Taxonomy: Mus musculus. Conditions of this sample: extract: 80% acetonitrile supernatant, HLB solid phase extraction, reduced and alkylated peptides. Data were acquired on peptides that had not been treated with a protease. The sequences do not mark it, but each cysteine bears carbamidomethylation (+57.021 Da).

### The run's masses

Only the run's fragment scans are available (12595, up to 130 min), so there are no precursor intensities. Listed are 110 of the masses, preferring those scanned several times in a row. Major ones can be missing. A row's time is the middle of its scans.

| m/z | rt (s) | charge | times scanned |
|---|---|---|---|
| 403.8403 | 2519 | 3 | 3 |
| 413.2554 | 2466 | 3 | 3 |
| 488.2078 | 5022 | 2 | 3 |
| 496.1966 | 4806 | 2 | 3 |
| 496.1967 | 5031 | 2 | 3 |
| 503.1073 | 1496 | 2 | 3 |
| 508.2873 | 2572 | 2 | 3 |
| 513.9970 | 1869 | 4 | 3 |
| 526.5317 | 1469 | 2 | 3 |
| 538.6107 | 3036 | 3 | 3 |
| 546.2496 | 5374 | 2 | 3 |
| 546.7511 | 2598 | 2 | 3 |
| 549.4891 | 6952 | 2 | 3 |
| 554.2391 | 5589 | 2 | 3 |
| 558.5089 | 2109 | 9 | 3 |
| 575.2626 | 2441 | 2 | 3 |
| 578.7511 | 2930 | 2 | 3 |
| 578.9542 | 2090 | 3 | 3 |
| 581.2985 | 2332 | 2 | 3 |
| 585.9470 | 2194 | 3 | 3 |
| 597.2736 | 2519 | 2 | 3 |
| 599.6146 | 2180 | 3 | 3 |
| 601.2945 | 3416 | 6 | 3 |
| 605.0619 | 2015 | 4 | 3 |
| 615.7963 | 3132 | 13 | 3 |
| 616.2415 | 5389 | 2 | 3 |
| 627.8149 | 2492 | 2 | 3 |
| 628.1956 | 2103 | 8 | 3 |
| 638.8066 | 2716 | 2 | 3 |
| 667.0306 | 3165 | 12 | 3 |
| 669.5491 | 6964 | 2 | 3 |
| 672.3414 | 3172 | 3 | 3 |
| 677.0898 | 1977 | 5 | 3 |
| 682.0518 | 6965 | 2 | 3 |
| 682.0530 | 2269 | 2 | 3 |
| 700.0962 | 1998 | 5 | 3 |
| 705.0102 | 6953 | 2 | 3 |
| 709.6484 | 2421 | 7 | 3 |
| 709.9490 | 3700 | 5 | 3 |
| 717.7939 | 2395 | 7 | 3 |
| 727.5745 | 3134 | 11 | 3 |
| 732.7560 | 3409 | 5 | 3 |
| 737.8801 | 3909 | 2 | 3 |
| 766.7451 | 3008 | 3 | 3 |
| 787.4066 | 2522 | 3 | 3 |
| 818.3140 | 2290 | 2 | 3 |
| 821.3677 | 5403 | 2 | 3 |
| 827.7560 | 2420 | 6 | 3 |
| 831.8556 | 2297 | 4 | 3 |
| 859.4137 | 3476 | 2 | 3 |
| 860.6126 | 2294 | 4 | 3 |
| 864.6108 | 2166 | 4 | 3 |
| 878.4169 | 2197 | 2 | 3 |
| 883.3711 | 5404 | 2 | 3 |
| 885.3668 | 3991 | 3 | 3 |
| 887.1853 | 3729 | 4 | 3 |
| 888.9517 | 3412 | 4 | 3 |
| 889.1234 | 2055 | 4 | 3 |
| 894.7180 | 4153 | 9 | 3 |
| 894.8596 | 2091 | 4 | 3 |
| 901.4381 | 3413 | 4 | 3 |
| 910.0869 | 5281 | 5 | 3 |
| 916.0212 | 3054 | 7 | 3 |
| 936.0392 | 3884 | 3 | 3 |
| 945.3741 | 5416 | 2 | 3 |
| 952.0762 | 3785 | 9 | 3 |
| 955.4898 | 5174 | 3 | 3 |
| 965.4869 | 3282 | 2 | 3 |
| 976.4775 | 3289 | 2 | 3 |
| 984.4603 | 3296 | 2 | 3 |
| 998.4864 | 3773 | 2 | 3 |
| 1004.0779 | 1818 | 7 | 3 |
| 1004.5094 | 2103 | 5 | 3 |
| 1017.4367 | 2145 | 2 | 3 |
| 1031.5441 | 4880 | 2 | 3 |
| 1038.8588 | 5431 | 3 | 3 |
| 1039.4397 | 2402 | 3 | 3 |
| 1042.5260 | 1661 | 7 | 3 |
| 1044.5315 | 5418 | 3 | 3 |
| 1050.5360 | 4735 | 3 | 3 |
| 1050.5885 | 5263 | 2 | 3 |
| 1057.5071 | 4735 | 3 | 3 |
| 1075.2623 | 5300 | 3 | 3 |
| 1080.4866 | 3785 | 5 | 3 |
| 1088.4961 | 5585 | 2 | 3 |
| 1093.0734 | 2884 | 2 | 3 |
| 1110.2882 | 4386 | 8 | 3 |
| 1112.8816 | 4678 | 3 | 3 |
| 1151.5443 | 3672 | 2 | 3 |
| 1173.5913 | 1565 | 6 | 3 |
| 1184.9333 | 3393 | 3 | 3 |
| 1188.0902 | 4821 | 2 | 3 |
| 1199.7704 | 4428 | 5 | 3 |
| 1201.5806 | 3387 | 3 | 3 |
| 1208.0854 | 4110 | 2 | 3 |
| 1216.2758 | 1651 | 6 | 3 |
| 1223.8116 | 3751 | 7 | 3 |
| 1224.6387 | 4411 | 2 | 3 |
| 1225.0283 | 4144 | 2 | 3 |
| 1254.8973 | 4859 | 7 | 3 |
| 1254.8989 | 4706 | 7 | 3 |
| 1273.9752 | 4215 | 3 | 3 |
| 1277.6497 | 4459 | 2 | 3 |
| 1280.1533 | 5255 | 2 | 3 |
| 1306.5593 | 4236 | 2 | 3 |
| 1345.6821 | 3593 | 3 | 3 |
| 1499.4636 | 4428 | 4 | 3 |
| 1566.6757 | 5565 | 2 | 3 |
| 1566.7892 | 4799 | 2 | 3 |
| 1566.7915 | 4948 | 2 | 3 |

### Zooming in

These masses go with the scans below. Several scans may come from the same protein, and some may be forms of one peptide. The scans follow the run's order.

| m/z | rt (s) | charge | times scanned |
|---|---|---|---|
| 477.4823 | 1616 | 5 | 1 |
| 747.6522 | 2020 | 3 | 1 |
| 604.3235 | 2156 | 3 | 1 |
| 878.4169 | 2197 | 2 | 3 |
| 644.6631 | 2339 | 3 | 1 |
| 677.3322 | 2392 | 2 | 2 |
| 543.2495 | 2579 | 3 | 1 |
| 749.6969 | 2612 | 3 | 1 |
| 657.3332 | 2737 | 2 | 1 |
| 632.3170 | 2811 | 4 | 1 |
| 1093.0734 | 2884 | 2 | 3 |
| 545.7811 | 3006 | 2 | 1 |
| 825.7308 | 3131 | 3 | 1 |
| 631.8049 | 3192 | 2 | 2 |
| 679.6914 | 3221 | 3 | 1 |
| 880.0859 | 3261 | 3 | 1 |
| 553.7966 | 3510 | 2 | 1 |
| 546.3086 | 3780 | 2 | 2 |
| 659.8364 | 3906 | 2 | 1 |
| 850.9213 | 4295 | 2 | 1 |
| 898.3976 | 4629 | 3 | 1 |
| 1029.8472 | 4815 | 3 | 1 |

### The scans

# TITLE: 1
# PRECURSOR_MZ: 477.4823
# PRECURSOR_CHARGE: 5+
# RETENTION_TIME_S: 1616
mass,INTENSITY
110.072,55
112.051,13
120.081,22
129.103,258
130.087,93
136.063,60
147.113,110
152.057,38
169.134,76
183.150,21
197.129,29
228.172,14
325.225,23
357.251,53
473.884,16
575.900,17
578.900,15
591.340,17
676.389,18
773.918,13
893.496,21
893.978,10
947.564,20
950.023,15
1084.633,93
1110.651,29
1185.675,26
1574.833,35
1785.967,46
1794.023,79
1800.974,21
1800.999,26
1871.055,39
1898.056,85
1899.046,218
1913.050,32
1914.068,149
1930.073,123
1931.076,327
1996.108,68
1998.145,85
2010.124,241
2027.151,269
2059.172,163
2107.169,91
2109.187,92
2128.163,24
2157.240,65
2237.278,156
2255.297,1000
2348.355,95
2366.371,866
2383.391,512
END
Peak assignments:
y21: 2255.297
prec: 2383.391
y18: 1931.076
b19: 2027.151
y1-H2O: 129.103
b19-NH3: 2010.124
y19: 2059.172
b21: 2237.278
b18: 1914.068
y1: 147.113
y9: 1084.633
y1-NH3: 130.087
b20-NH3: 2107.169
y17: 1794.023
PV-CO internal: 169.134
immonium H: 110.072
y3: 357.251
y18-H2O: 1913.050
PV internal: 197.129
b11-NH3: 1110.651
y10: 1185.675
b3: 325.225
immonium F: 120.081
y8: 947.564
b19^3: 676.389
prec-H2O^5: 473.884
VK internal: 228.172
Top candidate: KPVKHGRPGIGATHSSRFIPLK
P(correct): 0.90
Competing matches: none close

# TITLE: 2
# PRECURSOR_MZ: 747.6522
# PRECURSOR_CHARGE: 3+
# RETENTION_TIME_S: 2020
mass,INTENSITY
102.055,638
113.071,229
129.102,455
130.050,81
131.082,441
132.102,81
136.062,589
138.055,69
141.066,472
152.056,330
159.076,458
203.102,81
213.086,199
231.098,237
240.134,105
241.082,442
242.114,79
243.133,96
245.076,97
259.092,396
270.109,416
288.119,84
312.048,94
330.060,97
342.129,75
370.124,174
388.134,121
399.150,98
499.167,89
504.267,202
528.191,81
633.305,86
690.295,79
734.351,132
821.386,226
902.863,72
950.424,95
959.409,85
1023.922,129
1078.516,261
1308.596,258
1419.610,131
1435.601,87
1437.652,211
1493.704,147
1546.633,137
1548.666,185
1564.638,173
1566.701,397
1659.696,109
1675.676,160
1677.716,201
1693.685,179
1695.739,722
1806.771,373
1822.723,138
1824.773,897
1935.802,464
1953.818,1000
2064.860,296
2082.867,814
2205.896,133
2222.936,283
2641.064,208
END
Peak assignments:
y16: 1953.818
y15: 1824.773
y17: 2082.867
y14: 1695.739
immonium E: 102.055
b2-H2O: 141.066
y16-H2O: 1935.802
b2: 159.076
EE-H2O internal: 241.082
a2: 131.082
b3-H2O: 270.109
y13: 1566.701
EE internal: 259.092
y15-H2O: 1806.771
y17-H2O: 2064.860
y9: 1078.516
y11: 1308.596
TE internal: 231.098
y7: 821.386
y12: 1437.652
y4: 504.267
y14-H2O: 1677.716
TE-H2O internal: 213.086
y13-H2O: 1548.666
EEE-H2O internal: 370.124
y6: 734.351
EEE internal: 388.134
b4-H2O: 399.150
DE internal: 245.076
y2-H2O: 243.133
y8: 950.424
y5: 633.305
b3: 288.119
y1: 132.102
TE-CO internal: 203.102
b5-H2O: 528.191
Top candidate: GTEEEEEETEKESTEKDEL
P(correct): 0.99
Competing matches: none close

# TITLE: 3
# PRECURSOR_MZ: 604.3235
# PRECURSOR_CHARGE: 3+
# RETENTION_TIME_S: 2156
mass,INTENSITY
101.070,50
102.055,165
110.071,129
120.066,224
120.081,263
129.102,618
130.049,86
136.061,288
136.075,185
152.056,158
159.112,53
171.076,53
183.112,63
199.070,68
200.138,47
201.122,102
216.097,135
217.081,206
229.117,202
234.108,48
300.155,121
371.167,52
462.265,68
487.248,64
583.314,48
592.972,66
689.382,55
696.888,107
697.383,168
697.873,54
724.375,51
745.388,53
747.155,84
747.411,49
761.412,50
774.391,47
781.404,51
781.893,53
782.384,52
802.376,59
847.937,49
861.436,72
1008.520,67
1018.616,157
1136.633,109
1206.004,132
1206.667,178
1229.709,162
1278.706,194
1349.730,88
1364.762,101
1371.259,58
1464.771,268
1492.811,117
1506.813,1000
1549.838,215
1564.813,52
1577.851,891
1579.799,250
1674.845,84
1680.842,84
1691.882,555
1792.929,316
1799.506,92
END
Peak assignments:
b13: 1506.813
b14: 1577.851
b15: 1691.882
y1: 120.066
y2-NH3: 217.081
b2: 229.117
immonium Y: 136.075
b12^2+i: 697.383
y1-H2O: 102.055
b11: 1229.709
b9: 1018.616
y2-H2O: 216.097
immonium H: 110.071
b3: 300.155
b12^2: 696.888
a2: 201.122
y15-NH3: 1680.842
y2: 234.108
AK internal: 200.138
Top candidate: IDAAKIIRHPNYNANT
P(correct): 0.99
Competing matches: none close

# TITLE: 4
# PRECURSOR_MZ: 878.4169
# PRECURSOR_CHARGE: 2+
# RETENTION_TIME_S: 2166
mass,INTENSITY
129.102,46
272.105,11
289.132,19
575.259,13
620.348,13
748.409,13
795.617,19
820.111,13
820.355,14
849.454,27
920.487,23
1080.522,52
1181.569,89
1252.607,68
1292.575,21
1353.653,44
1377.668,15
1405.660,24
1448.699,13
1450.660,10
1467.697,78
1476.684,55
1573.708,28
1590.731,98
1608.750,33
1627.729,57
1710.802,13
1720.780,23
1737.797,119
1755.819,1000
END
Peak assignments:
prec: 1755.819
b14: 1590.731
y10: 1181.569
y13: 1467.697
y11: 1252.607
y14: 1627.729
y9: 1080.522
y12: 1353.653
b14-NH3: 1573.708
y7: 849.454
b12: 1405.660
y8: 920.487
b11: 1292.575
b2: 289.132
a12: 1377.668
y5: 620.348
b5: 575.259
y6: 748.409
b2-NH3: 272.105
y13-NH3: 1450.660
Top candidate: KCNTATCATQRLANF
P(correct): 0.99
Competing matches: none close

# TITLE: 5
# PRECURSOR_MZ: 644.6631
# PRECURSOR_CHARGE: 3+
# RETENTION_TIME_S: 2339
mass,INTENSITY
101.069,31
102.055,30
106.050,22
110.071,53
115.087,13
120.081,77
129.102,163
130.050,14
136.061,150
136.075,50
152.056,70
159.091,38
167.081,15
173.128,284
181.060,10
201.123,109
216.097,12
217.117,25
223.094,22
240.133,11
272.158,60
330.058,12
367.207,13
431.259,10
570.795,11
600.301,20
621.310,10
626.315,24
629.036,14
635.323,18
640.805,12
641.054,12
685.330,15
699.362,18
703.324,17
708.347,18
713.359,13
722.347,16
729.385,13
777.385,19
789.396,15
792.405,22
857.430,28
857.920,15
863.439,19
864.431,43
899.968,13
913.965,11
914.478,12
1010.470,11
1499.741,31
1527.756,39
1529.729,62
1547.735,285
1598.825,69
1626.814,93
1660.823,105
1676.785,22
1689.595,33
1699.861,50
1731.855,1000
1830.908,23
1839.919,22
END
Peak assignments:
y16: 1731.855
y14: 1547.735
a2: 173.128
b2: 201.123
y15: 1660.823
y14-H2O: 1529.729
b3: 272.158
b16^2: 864.431
y16-H2O^2: 857.430
y17: 1830.908
y7: 792.405
y1: 106.050
y8: 863.439
y16-NH3^2: 857.920
SAG internal: 216.097
b11^2: 570.795
b17^2: 913.965
Top candidate: TVALPRSCPSAGTRCLVS
P(correct): 0.90
Competing matches: none close

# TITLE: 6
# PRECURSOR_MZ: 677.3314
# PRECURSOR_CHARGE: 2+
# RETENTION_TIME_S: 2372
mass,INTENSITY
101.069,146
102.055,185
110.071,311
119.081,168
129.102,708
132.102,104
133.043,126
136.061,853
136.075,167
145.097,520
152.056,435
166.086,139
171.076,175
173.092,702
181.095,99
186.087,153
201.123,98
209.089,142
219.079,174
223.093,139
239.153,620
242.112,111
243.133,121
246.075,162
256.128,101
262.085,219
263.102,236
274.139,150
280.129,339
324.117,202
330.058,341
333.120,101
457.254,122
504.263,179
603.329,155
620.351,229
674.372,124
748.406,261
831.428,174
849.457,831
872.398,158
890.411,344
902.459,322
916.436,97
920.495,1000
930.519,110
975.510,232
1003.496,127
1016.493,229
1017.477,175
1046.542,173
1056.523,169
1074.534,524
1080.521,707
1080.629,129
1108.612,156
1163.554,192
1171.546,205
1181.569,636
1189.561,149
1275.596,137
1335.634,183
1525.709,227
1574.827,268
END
Relative to scan 4, this peptide measures about 402.17 Da lighter. Shared peaks include that scan's y5, y6, y7, y8, y9 and y10. Moved by the same mass: that scan's b5 to 173.092 (b2 here), b11 to 890.411 (b8 here), b12 to 1003.496 (b9 here).
Peak assignments:
y8: 920.495
y7: 849.457
y9: 1080.521
b2: 173.092
y10: 1181.569
b10: 1074.534
a2: 145.097
b8: 890.411
y2: 280.129
y6: 748.406
y2-NH3: 263.102
y5: 620.351
TC internal: 262.085
b11-NH3: 1171.546
y10-H2O: 1163.554
a10: 1046.542
b10-H2O: 1056.523
b8-H2O: 872.398
y5-NH3: 603.329
AN internal: 186.087
b3: 274.139
y1: 166.086
b9: 1003.496
immonium C(cam): 133.043
ATQR internal: 457.254
ATC internal: 333.120
b3-H2O: 256.128
Top candidate: TATCATQRLANF
P(correct): 0.99
Competing matches: none close

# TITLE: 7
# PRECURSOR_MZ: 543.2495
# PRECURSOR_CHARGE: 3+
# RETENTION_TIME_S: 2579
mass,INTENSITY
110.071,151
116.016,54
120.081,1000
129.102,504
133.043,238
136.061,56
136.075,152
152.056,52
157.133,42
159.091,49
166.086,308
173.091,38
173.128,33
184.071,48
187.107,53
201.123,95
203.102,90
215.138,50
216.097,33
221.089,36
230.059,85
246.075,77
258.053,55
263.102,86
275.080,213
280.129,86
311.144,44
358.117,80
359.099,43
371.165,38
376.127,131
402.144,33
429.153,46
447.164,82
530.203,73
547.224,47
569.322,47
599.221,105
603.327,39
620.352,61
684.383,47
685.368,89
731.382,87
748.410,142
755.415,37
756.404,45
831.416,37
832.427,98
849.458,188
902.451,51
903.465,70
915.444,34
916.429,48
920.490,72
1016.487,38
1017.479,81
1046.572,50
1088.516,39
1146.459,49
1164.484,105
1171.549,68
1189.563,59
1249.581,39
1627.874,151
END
Compared with scan 4, this peptide measures about 128.09 Da lighter. Recurring here: scan 4's y5, y6, y7 and y8. Moved by the same mass: scan 4's b5 to 447.164 (b4 here), b11 to 1164.484 (b10 here).
Peak assignments:
immonium F: 120.081
y1: 166.086
a1: 133.043
b2: 275.080
y7: 849.458
y6: 748.410
b3: 376.127
b10: 1164.484
y7-NH3: 832.427
y6-NH3: 731.382
y2: 280.129
y2-NH3: 263.102
b4: 447.164
b3-H2O: 358.117
b5-H2O: 530.203
y8: 920.490
y8-NH3: 903.465
y5: 620.352
b2-NH3: 258.053
b4-H2O: 429.153
b3-NH3: 359.099
y5-NH3: 603.327
TA internal: 173.091
NT internal: 216.097
Top candidate: CNTATCATQRLANF
P(correct): 0.99
Competing matches: none close

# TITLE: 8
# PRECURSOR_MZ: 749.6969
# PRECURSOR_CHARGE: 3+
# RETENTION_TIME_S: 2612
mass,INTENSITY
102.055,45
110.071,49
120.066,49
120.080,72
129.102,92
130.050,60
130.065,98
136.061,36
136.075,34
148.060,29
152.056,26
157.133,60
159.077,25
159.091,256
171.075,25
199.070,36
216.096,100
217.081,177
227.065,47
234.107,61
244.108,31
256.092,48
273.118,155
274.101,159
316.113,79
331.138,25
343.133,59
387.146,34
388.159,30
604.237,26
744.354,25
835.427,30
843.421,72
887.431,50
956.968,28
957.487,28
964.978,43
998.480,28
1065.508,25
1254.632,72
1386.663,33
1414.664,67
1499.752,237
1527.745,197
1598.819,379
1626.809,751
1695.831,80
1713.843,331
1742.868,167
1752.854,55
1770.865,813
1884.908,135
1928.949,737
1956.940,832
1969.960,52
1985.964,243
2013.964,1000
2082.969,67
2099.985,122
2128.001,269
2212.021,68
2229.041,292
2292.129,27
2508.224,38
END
Peak assignments:
b19: 2013.964
b18: 1956.940
b17: 1770.865
b15: 1626.809
a18: 1928.949
a15: 1598.819
b16: 1713.843
b20: 2128.001
immonium W: 159.091
a19: 1985.964
a14: 1499.752
b14: 1527.745
y2-NH3: 217.081
a17: 1742.868
y3-NH3: 274.101
y3-H2O: 273.118
y2-H2O: 216.096
b16-H2O: 1695.831
b12: 1254.632
b13: 1414.664
y2: 234.107
a2: 157.133
b17-H2O: 1752.854
y1: 120.066
y1-H2O: 102.055
a13: 1386.663
GW internal: 244.108
SGWG internal: 388.159
b19-H2O^2: 998.480
y6-NH3: 604.237
SA internal: 159.077
SGW internal: 331.138
Top candidate: ALPRSCPSAGTRCLVSGWGNT
P(correct): 0.90
Competing matches: none close

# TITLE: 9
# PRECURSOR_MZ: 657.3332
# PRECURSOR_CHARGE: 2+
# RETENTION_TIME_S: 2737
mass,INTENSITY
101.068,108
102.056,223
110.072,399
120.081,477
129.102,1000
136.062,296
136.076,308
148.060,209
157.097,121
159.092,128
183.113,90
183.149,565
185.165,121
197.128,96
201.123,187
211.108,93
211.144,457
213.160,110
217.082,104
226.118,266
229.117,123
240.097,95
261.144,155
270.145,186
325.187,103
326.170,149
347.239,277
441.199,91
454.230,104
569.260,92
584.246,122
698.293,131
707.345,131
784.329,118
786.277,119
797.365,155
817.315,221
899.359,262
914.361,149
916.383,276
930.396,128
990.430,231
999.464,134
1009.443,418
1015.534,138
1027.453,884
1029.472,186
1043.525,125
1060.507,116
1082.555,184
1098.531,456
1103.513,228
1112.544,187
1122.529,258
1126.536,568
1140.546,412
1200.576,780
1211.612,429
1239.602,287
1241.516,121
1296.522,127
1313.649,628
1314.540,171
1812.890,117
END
Peak assignments:
b9: 1027.453
y11: 1200.576
prec: 1313.649
a2: 183.149
b2: 211.144
a11: 1211.612
b9-H2O: 1009.443
b10: 1140.546
b11: 1239.602
b8: 899.359
b10-H2O: 1122.529
y9: 990.430
y10: 1103.513
a10: 1112.544
PLD internal: 326.170
a9: 999.464
b7: 784.329
PLDD internal: 441.199
Top candidate: LPLDDDDDKIVG-[Amidated]
P(correct): 0.99
Competing matches: none close

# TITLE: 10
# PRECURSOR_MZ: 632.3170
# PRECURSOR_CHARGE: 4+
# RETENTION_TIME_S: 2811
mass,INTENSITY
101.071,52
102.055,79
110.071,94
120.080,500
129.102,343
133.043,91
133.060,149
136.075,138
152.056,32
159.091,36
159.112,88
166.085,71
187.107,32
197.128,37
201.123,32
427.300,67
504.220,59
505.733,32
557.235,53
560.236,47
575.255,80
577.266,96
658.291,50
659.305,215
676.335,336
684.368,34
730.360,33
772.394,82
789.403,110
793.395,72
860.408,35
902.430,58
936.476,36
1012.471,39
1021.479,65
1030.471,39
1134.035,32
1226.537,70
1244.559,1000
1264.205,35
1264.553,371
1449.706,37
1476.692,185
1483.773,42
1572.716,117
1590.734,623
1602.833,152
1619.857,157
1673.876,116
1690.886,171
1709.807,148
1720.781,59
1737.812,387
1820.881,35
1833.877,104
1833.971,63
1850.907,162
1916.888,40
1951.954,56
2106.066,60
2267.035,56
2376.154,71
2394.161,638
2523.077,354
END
Compared with scan 4, the neutral mass is about 770.42 Da heavier. Shared peaks include scan 4's b5 and b14. Shifted by that mass: that scan's y7 to 1619.857 (y14 here), y8 to 1690.886 (y15 here), y10 to 1951.954 (y17 here).
Peak assignments:
b21: 2394.161
b14: 1590.734
immonium F: 120.080
b15: 1737.812
y6: 676.335
y6-NH3: 659.305
b13: 1476.692
y15: 1690.886
b16: 1850.907
y14: 1619.857
y14-NH3: 1602.833
y1: 133.060
a15: 1709.807
b14-H2O: 1572.716
y15-NH3: 1673.876
y7: 789.403
b16-NH3: 1833.877
y5: 577.266
immonium C(cam): 133.043
y7-NH3: 772.394
b5: 575.255
b21-H2O: 2376.154
b18: 2106.066
b4: 504.220
b15-NH3: 1720.781
y17: 1951.954
immonium Q: 101.071
b6-H2O: 658.291
y5-NH3: 560.236
y8: 936.476
b15-H2O^2: 860.408
Top candidate: KCNTATCATQRLANFLVRSSNN
P(correct): 0.90
Competing matches: none close

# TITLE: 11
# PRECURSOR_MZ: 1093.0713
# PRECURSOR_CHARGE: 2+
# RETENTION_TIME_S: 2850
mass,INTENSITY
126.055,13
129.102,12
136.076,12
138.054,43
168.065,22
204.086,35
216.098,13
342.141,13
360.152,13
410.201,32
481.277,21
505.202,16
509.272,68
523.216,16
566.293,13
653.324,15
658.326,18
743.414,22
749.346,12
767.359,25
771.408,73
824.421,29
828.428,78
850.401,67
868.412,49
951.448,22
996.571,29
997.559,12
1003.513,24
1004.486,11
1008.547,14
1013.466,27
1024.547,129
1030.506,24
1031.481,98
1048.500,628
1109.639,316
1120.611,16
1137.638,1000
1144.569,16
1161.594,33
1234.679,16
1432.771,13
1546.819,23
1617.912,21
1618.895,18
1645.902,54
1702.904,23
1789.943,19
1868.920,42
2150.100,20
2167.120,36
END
Peak assignments:
b11: 1137.638
y10: 1048.500
a11: 1109.639
b10: 1024.547
y10-NH3: 1031.481
b8: 828.428
b7: 771.408
PPTNV internal: 509.272
b16: 1645.902
y11: 1161.594
PPTN internal: 410.201
y10-H2O: 1030.506
b17: 1702.904
b15: 1546.819
y9: 951.448
a7: 743.414
b18: 1789.943
b6: 658.326
y11-NH3: 1144.569
b12: 1234.679
b11-NH3: 1120.611
y5-NH3: 523.216
GSNT internal: 360.152
PPTNVG internal: 566.293
b14: 1432.771
TN internal: 216.098
immonium Y: 136.076
Top candidate: VRSSNNLGPVLPPTNVGSNTY-[Amidated]
P(correct): 0.99
Competing matches: none close

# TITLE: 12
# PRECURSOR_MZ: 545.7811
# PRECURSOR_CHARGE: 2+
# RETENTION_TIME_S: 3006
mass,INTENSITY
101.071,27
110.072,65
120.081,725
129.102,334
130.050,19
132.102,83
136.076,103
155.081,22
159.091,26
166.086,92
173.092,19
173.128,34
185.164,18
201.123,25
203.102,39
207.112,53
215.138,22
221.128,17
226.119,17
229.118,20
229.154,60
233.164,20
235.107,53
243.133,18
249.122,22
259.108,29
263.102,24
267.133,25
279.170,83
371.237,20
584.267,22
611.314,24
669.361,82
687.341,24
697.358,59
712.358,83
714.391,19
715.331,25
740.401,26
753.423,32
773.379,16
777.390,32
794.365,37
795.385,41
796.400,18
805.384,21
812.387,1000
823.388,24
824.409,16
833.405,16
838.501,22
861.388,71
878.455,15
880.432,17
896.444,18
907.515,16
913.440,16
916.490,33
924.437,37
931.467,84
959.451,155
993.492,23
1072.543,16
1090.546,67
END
Peak assignments:
b7: 812.387
immonium F: 120.081
b8: 959.451
y2: 279.170
y1: 132.102
a6: 669.361
prec: 1090.546
b6: 697.358
DF-CO internal: 235.107
b7-H2O: 794.365
SL-CO internal: 173.128
SL internal: 201.123
DF internal: 263.102
y8: 993.492
b5: 584.267
b4^2: 249.122
LD internal: 229.118
Top candidate: PNRESLDFL
P(correct): 0.95
Competing matches: none close

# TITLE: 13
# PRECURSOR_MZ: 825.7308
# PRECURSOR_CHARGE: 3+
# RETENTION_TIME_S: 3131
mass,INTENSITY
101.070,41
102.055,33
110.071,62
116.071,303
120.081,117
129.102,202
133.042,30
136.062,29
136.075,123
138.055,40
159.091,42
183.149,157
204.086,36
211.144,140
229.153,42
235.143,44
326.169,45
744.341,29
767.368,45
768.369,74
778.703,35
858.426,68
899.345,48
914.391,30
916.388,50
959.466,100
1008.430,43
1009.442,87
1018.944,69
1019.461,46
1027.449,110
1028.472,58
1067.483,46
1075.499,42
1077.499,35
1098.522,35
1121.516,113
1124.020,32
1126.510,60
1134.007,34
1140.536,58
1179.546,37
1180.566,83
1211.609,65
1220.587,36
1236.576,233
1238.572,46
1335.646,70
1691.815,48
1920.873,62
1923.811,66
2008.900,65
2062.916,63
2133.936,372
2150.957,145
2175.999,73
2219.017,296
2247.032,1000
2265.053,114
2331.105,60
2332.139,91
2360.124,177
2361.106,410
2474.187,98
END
Against scan 9, this peptide measures about 1161.52 Da heavier. The peaks in common include that scan's b2, b8, b9 and b10. Shifted by that mass: scan 9's y10 to 2265.053 (y20 here).
Peak assignments:
b20: 2247.032
y19-H2O: 2133.936
y1: 116.071
y11: 1236.576
b21: 2360.124
a2: 183.149
b2: 211.144
immonium Y: 136.075
y20: 2265.053
b9: 1027.449
y8: 959.466
b9-H2O: 1009.442
b21^2: 1180.566
b19: 2175.999
y12: 1335.646
y7: 858.426
b10: 1140.536
b8: 899.345
y19-H2O^2: 1067.483
PLD internal: 326.169
y2: 229.153
immonium Q: 101.070
y10: 1179.546
b20^2: 1124.020
immonium C(cam): 133.042
Top candidate: LPLDDDDDKIVGGYTCQRNALP
P(correct): 0.98
Competing matches: none close

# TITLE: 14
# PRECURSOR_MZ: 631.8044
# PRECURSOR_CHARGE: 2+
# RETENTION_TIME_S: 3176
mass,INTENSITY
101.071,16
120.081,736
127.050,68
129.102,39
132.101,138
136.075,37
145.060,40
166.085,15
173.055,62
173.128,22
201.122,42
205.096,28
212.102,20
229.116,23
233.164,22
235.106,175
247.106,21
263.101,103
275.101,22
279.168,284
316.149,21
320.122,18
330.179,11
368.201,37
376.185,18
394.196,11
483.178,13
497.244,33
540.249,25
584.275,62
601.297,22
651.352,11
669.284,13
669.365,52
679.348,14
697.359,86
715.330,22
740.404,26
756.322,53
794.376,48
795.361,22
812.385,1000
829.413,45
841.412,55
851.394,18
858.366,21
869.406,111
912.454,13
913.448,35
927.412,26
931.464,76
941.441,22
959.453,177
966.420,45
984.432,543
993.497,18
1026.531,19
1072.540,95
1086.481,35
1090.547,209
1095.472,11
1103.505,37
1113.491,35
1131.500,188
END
Relative to scan 12, this peptide measures about 172.05 Da heavier. Recurring here: scan 12's y1, y2 and y8. Moved by the same mass: that scan's b5 to 756.322 (b7 here), b6 to 869.406 (b8 here), b7 to 984.432 (b9 here), b8 to 1131.500 (b10 here).
Peak assignments:
immonium F: 120.081
b9: 984.432
y2: 279.168
y9: 1090.547
b10: 1131.500
DF-CO internal: 235.106
y1: 132.101
b8: 869.406
DF internal: 263.101
y9-H2O: 1072.540
PNRESL internal: 697.359
b2: 173.055
PNRES internal: 584.275
a8: 841.412
b7: 756.322
b9-H2O: 966.420
SL internal: 201.122
a2: 145.060
PNR internal: 368.201
a10: 1103.505
b10-H2O: 1113.491
PNRE internal: 497.244
b5: 540.249
LD internal: 229.116
SL-CO internal: 173.128
SLD internal: 316.149
PN internal: 212.102
y8: 993.497
b8-H2O: 851.394
y3-H2O: 376.185
b6: 669.284
y3: 394.196
Top candidate: GDPNRESLDFL
P(correct): 0.99
Competing matches: none close

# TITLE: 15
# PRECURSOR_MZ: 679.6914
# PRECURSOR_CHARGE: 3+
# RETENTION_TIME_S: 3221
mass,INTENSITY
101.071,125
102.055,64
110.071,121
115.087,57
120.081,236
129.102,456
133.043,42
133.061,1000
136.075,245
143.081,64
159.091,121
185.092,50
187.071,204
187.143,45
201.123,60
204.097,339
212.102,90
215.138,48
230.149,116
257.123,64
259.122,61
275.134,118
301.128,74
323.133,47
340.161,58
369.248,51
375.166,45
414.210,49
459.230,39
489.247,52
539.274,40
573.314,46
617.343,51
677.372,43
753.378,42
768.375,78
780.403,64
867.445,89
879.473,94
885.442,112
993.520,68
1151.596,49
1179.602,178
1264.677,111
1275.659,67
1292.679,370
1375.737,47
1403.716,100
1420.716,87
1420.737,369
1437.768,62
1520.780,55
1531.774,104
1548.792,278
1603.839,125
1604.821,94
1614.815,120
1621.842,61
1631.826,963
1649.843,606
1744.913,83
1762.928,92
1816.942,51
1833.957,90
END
Peak assignments:
y1: 133.061
b13-H2O: 1631.826
b13: 1649.843
b10: 1292.679
b11: 1420.737
y2: 204.097
b12: 1548.792
immonium Y: 136.075
y2-NH3: 187.071
b9: 1179.602
immonium Q: 101.071
immonium W: 159.091
y3: 275.134
b2: 230.149
a10: 1264.677
b12-NH3: 1531.774
b11-NH3: 1403.716
b7: 879.473
b14: 1762.928
b15: 1833.957
y12: 1420.716
b14-H2O: 1744.913
NW internal: 301.128
b8: 993.520
b10-NH3: 1275.659
AA internal: 143.081
b6: 780.403
y3-H2O: 257.123
a13: 1621.842
AA-CO internal: 115.087
b4: 489.247
b5: 617.343
b15-NH3: 1816.942
NWI internal: 414.210
a9: 1151.596
TI internal: 215.138
TI-CO internal: 187.143
immonium C(cam): 133.043
Top candidate: TKVCKYVNWIQQTIAAN
P(correct): 0.99
Competing matches: none close

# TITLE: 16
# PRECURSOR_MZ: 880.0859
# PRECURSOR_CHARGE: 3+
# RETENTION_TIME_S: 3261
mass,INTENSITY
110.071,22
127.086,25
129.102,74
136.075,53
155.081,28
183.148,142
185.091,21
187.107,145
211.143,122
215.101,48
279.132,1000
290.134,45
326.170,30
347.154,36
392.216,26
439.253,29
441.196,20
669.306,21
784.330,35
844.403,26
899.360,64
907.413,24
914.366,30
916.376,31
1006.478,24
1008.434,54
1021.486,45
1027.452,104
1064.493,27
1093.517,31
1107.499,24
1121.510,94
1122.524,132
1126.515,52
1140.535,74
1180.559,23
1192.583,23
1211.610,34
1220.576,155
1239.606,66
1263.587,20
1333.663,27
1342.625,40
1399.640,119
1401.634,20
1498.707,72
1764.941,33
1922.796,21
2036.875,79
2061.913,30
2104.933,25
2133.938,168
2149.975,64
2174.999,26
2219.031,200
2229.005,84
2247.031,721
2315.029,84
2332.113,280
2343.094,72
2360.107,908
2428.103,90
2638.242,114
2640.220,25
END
Relative to scan 13, this peptide measures about 163.07 Da heavier. Shared peaks include scan 13's b2, b8, b9, b10, b20, b21 and b21^2. Shifted by that mass: that scan's y1 to 279.132 (y2 here), y2 to 392.216 (y3 here), y7 to 1021.486 (y8 here), y8 to 1122.524 (y9 here), y10 to 1342.625 (y11 here).
Peak assignments:
y2: 279.132
b21: 2360.107
b20: 2247.031
a21: 2332.113
a20: 2219.031
b22-NH3^2: 1220.576
a2: 183.148
y9: 1122.524
b2: 211.143
y12: 1399.640
prec: 2638.242
b9: 1027.452
y21: 2428.103
y20: 2315.029
b20-H2O: 2229.005
b10: 1140.535
b21-NH3: 2343.094
y13: 1498.707
b11: 1239.606
b8: 899.360
immonium Y: 136.075
y8: 1021.486
y11: 1342.625
b7: 784.330
a11: 1211.610
PLD internal: 326.170
b4: 439.253
y3: 392.216
b21^2: 1180.559
b6: 669.306
PLDD internal: 441.196
Top candidate: LPLDDDDDKIVGGYTCQRNALPY
P(correct): 0.99
Competing matches: none close

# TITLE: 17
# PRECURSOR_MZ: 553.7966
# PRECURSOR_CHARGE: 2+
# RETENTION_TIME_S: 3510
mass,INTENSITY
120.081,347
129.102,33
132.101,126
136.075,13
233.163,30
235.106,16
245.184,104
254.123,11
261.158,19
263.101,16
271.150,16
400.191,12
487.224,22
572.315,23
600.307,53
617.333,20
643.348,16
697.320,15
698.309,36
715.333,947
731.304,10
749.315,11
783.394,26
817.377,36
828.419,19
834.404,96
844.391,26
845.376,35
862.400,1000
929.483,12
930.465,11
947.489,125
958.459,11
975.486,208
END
Peak assignments:
b7: 862.400
b6: 715.333
immonium F: 120.081
b8: 975.486
y1: 132.101
a8: 947.489
y2: 245.184
a7: 834.404
b5: 600.307
b6-NH3: 698.309
b7-NH3: 845.376
FL-CO internal: 233.163
b7-H2O: 844.391
a5: 572.315
b4: 487.224
FL internal: 261.158
DF-CO internal: 235.106
DF internal: 263.101
b2: 271.150
b6-H2O: 697.320
b3: 400.191
b2-NH3: 254.123
b8-NH3: 958.459
Top candidate: NRESLDFLL
P(correct): 0.99
Competing matches: none close

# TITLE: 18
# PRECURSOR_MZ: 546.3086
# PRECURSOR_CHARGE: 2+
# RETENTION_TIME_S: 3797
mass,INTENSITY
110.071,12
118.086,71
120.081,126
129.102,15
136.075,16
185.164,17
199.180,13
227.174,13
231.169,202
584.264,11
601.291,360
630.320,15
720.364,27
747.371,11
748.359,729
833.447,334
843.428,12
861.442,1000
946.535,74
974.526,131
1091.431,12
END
Peak assignments:
b7: 861.442
b6: 748.359
b5: 601.291
a7: 833.447
y2: 231.169
b8: 974.526
immonium F: 120.081
a8: 946.535
y1: 118.086
a6: 720.364
LL-CO internal: 199.180
LL internal: 227.174
b7-H2O: 843.428
b5-NH3: 584.264
Top candidate: RESLDFLLV
P(correct): 0.99
Competing matches: none close

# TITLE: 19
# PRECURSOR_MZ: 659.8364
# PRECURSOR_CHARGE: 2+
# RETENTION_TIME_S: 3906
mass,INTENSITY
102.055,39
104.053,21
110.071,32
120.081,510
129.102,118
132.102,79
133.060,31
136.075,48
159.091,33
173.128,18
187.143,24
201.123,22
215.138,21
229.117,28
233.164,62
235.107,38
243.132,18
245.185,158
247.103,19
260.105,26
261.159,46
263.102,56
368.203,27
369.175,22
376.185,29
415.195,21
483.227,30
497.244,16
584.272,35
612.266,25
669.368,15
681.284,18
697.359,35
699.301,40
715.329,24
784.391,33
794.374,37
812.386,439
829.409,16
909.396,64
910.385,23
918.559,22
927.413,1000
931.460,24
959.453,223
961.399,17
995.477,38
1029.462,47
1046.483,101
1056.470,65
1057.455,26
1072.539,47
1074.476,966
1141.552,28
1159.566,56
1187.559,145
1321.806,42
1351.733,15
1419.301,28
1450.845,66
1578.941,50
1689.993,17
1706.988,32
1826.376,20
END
Compared with scan 17, the neutral mass is about 212.08 Da heavier. Shared peaks include that scan's y1 and y2. Shifted by that mass: scan 17's b2 to 483.227 (b4 here), b3 to 612.266 (b5 here), b4 to 699.301 (b6 here), b5 to 812.386 (b7 here), b6 to 927.413 (b8 here).
Peak assignments:
b8: 927.413
b9: 1074.476
immonium F: 120.081
b7: 812.386
y2: 245.185
b10: 1187.559
a9: 1046.483
y1: 132.102
b9-H2O: 1056.470
b8-H2O: 909.396
FL-CO internal: 233.164
DF internal: 263.102
a10: 1159.566
FL internal: 261.159
b6: 699.301
immonium E: 102.055
DF-CO internal: 235.107
b7-H2O: 794.374
a5: 584.272
PNRESL internal: 697.359
a7: 784.391
b4: 483.227
LDF internal: 376.185
LD internal: 229.117
PNR internal: 368.203
b9-NH3: 1057.455
b5: 612.266
b8-NH3: 910.385
SL internal: 201.123
SL-CO internal: 173.128
b6-H2O: 681.284
PNRE internal: 497.244
Top candidate: DPNRESLDFLL
P(correct): 0.99
Competing matches: none close

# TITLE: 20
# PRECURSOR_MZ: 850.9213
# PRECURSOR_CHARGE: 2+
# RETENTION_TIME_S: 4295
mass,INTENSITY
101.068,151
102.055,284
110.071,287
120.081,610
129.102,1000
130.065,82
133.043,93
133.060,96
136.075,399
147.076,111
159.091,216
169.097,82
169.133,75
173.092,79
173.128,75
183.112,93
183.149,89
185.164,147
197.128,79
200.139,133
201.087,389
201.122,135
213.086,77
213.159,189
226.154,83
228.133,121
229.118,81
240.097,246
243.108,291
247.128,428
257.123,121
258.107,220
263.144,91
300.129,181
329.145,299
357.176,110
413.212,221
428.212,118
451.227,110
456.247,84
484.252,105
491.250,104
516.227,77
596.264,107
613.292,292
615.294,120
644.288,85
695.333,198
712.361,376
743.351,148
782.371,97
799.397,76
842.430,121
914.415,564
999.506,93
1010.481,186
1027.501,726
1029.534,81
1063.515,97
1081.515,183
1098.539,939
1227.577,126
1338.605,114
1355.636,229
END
Peak assignments:
b11: 1098.539
b10: 1027.501
b9: 914.415
y2: 247.128
AE internal: 201.087
b7: 712.361
AEQ internal: 329.145
b6: 613.292
b2: 243.108
immonium E: 102.055
EQ-H2O internal: 240.097
b13: 1355.636
b4: 413.212
EQ internal: 258.107
b7-NH3: 695.333
VL internal: 213.159
b10-NH3: 1010.481
b11-NH3: 1081.515
b3: 300.129
VL-CO internal: 185.164
QV-CO internal: 200.139
b12: 1227.577
QV internal: 228.133
AEQV internal: 428.212
b13-NH3: 1338.605
EQV internal: 357.176
b6-NH3: 596.264
b5: 484.252
b8-NH3: 782.371
a10: 999.506
y4-H2O: 456.247
y2-H2O: 229.118
AE-CO internal: 173.092
b8: 799.397
Top candidate: NQGLAEVSDIAEQVLD
P(correct): 0.99
Competing matches: none close

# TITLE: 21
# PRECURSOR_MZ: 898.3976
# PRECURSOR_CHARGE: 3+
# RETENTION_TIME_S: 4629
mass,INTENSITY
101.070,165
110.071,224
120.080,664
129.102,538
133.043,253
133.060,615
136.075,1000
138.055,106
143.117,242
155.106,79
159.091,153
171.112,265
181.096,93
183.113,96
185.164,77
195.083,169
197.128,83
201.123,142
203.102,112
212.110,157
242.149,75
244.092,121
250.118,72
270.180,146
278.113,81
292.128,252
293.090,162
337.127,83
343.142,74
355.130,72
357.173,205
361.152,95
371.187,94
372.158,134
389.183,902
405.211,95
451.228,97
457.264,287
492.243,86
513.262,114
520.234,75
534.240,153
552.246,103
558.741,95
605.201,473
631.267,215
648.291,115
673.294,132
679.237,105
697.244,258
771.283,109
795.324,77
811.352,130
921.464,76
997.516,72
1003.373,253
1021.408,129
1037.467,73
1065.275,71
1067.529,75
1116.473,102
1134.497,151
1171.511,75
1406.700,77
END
Peak assignments: no ion series assigned
Top candidate: no peptide assigned

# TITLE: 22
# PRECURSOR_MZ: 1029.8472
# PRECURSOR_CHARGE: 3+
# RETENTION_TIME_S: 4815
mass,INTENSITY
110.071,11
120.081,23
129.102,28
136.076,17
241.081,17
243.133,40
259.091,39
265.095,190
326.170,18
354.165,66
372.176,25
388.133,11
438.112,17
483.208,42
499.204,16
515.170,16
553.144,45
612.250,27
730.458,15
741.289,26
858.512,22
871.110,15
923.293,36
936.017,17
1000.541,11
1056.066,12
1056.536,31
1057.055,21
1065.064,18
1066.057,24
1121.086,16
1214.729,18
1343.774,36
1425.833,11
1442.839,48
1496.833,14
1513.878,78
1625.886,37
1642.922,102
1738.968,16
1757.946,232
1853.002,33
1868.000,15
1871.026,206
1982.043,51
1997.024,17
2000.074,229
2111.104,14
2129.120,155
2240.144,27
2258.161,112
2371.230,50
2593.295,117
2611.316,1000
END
Peak assignments:
y17: 2129.120
y18: 2258.161
b16^2: 1056.536
immonium F: 120.081
y17^2: 1065.064
immonium Y: 136.076
y17-H2O: 2111.104
y17-H2O^2: 1056.066
Top candidate: KYFEDFEKRIPREEMLQM[Oxidation]QDIVLN
P(correct): 0.50
Competing matches: KYFEDFEKRIPREEM[Oxidation]LQMQDIVLN (confidence 0.05)

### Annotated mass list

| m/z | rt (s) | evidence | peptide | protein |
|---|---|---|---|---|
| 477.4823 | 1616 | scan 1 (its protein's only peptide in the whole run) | KPVKHGRPGIGATHSSRFIPLK | Rps15 (rests on one peptide) |
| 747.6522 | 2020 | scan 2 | GTEEEEEETEKESTEKDEL | Hsp90b1 |
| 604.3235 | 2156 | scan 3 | IDAAKIIRHPNYNANT | Prss3b |
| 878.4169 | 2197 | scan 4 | KCNTATCATQRLANF | Iapp |
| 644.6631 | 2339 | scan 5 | TVALPRSCPSAGTRCLVS | Prss3b |
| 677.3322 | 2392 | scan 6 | TATCATQRLANF | Iapp |
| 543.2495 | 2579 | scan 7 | CNTATCATQRLANF | Iapp |
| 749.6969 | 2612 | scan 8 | ALPRSCPSAGTRCLVSGWGNT | Prss3b |
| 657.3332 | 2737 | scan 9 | LPLDDDDDKIVG-[Amidated] | Prss3b |
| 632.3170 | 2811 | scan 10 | KCNTATCATQRLANFLVRSSNN | Iapp |
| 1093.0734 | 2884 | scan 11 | VRSSNNLGPVLPPTNVGSNTY-[Amidated] | Iapp |
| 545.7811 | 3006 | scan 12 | PNRESLDFL | Iapp |
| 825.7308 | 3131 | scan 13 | LPLDDDDDKIVGGYTCQRNALP | Prss3b |
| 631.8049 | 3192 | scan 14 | GDPNRESLDFL | Iapp |
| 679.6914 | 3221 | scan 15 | TKVCKYVNWIQQTIAAN | Prss3b |
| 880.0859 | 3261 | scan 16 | LPLDDDDDKIVGGYTCQRNALPY | Prss3b |
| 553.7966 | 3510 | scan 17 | NRESLDFLL | Iapp |
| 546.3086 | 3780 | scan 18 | RESLDFLLV | Iapp |
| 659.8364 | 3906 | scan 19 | DPNRESLDFLL | Iapp |
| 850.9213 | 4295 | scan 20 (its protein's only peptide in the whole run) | NQGLAEVSDIAEQVLD | Scpep1 (rests on one peptide) |
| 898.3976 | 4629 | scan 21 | unknown | - |
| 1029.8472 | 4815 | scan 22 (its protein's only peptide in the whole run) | KYFEDFEKRIPREEMLQM[Oxidation]QDIVLN (uncertain) | Polb, if the peptide is right (rests on one peptide) |

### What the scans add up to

- Scans 3, 5, 8, 9, 13, 15 and 16: 7 peptides of trypsin (Prss3b, Q9CPN9). These scans cover residues 16-38, 89-104, 126-148 and 231-247 of its 247 residues.
- Scans 4, 6, 7, 10, 11, 12, 14, 17, 18 and 19: 10 peptides of Islet amyloid polypeptide (Iapp, P12968). These scans cover residues 38-74 and 81-93 of its 93 residues.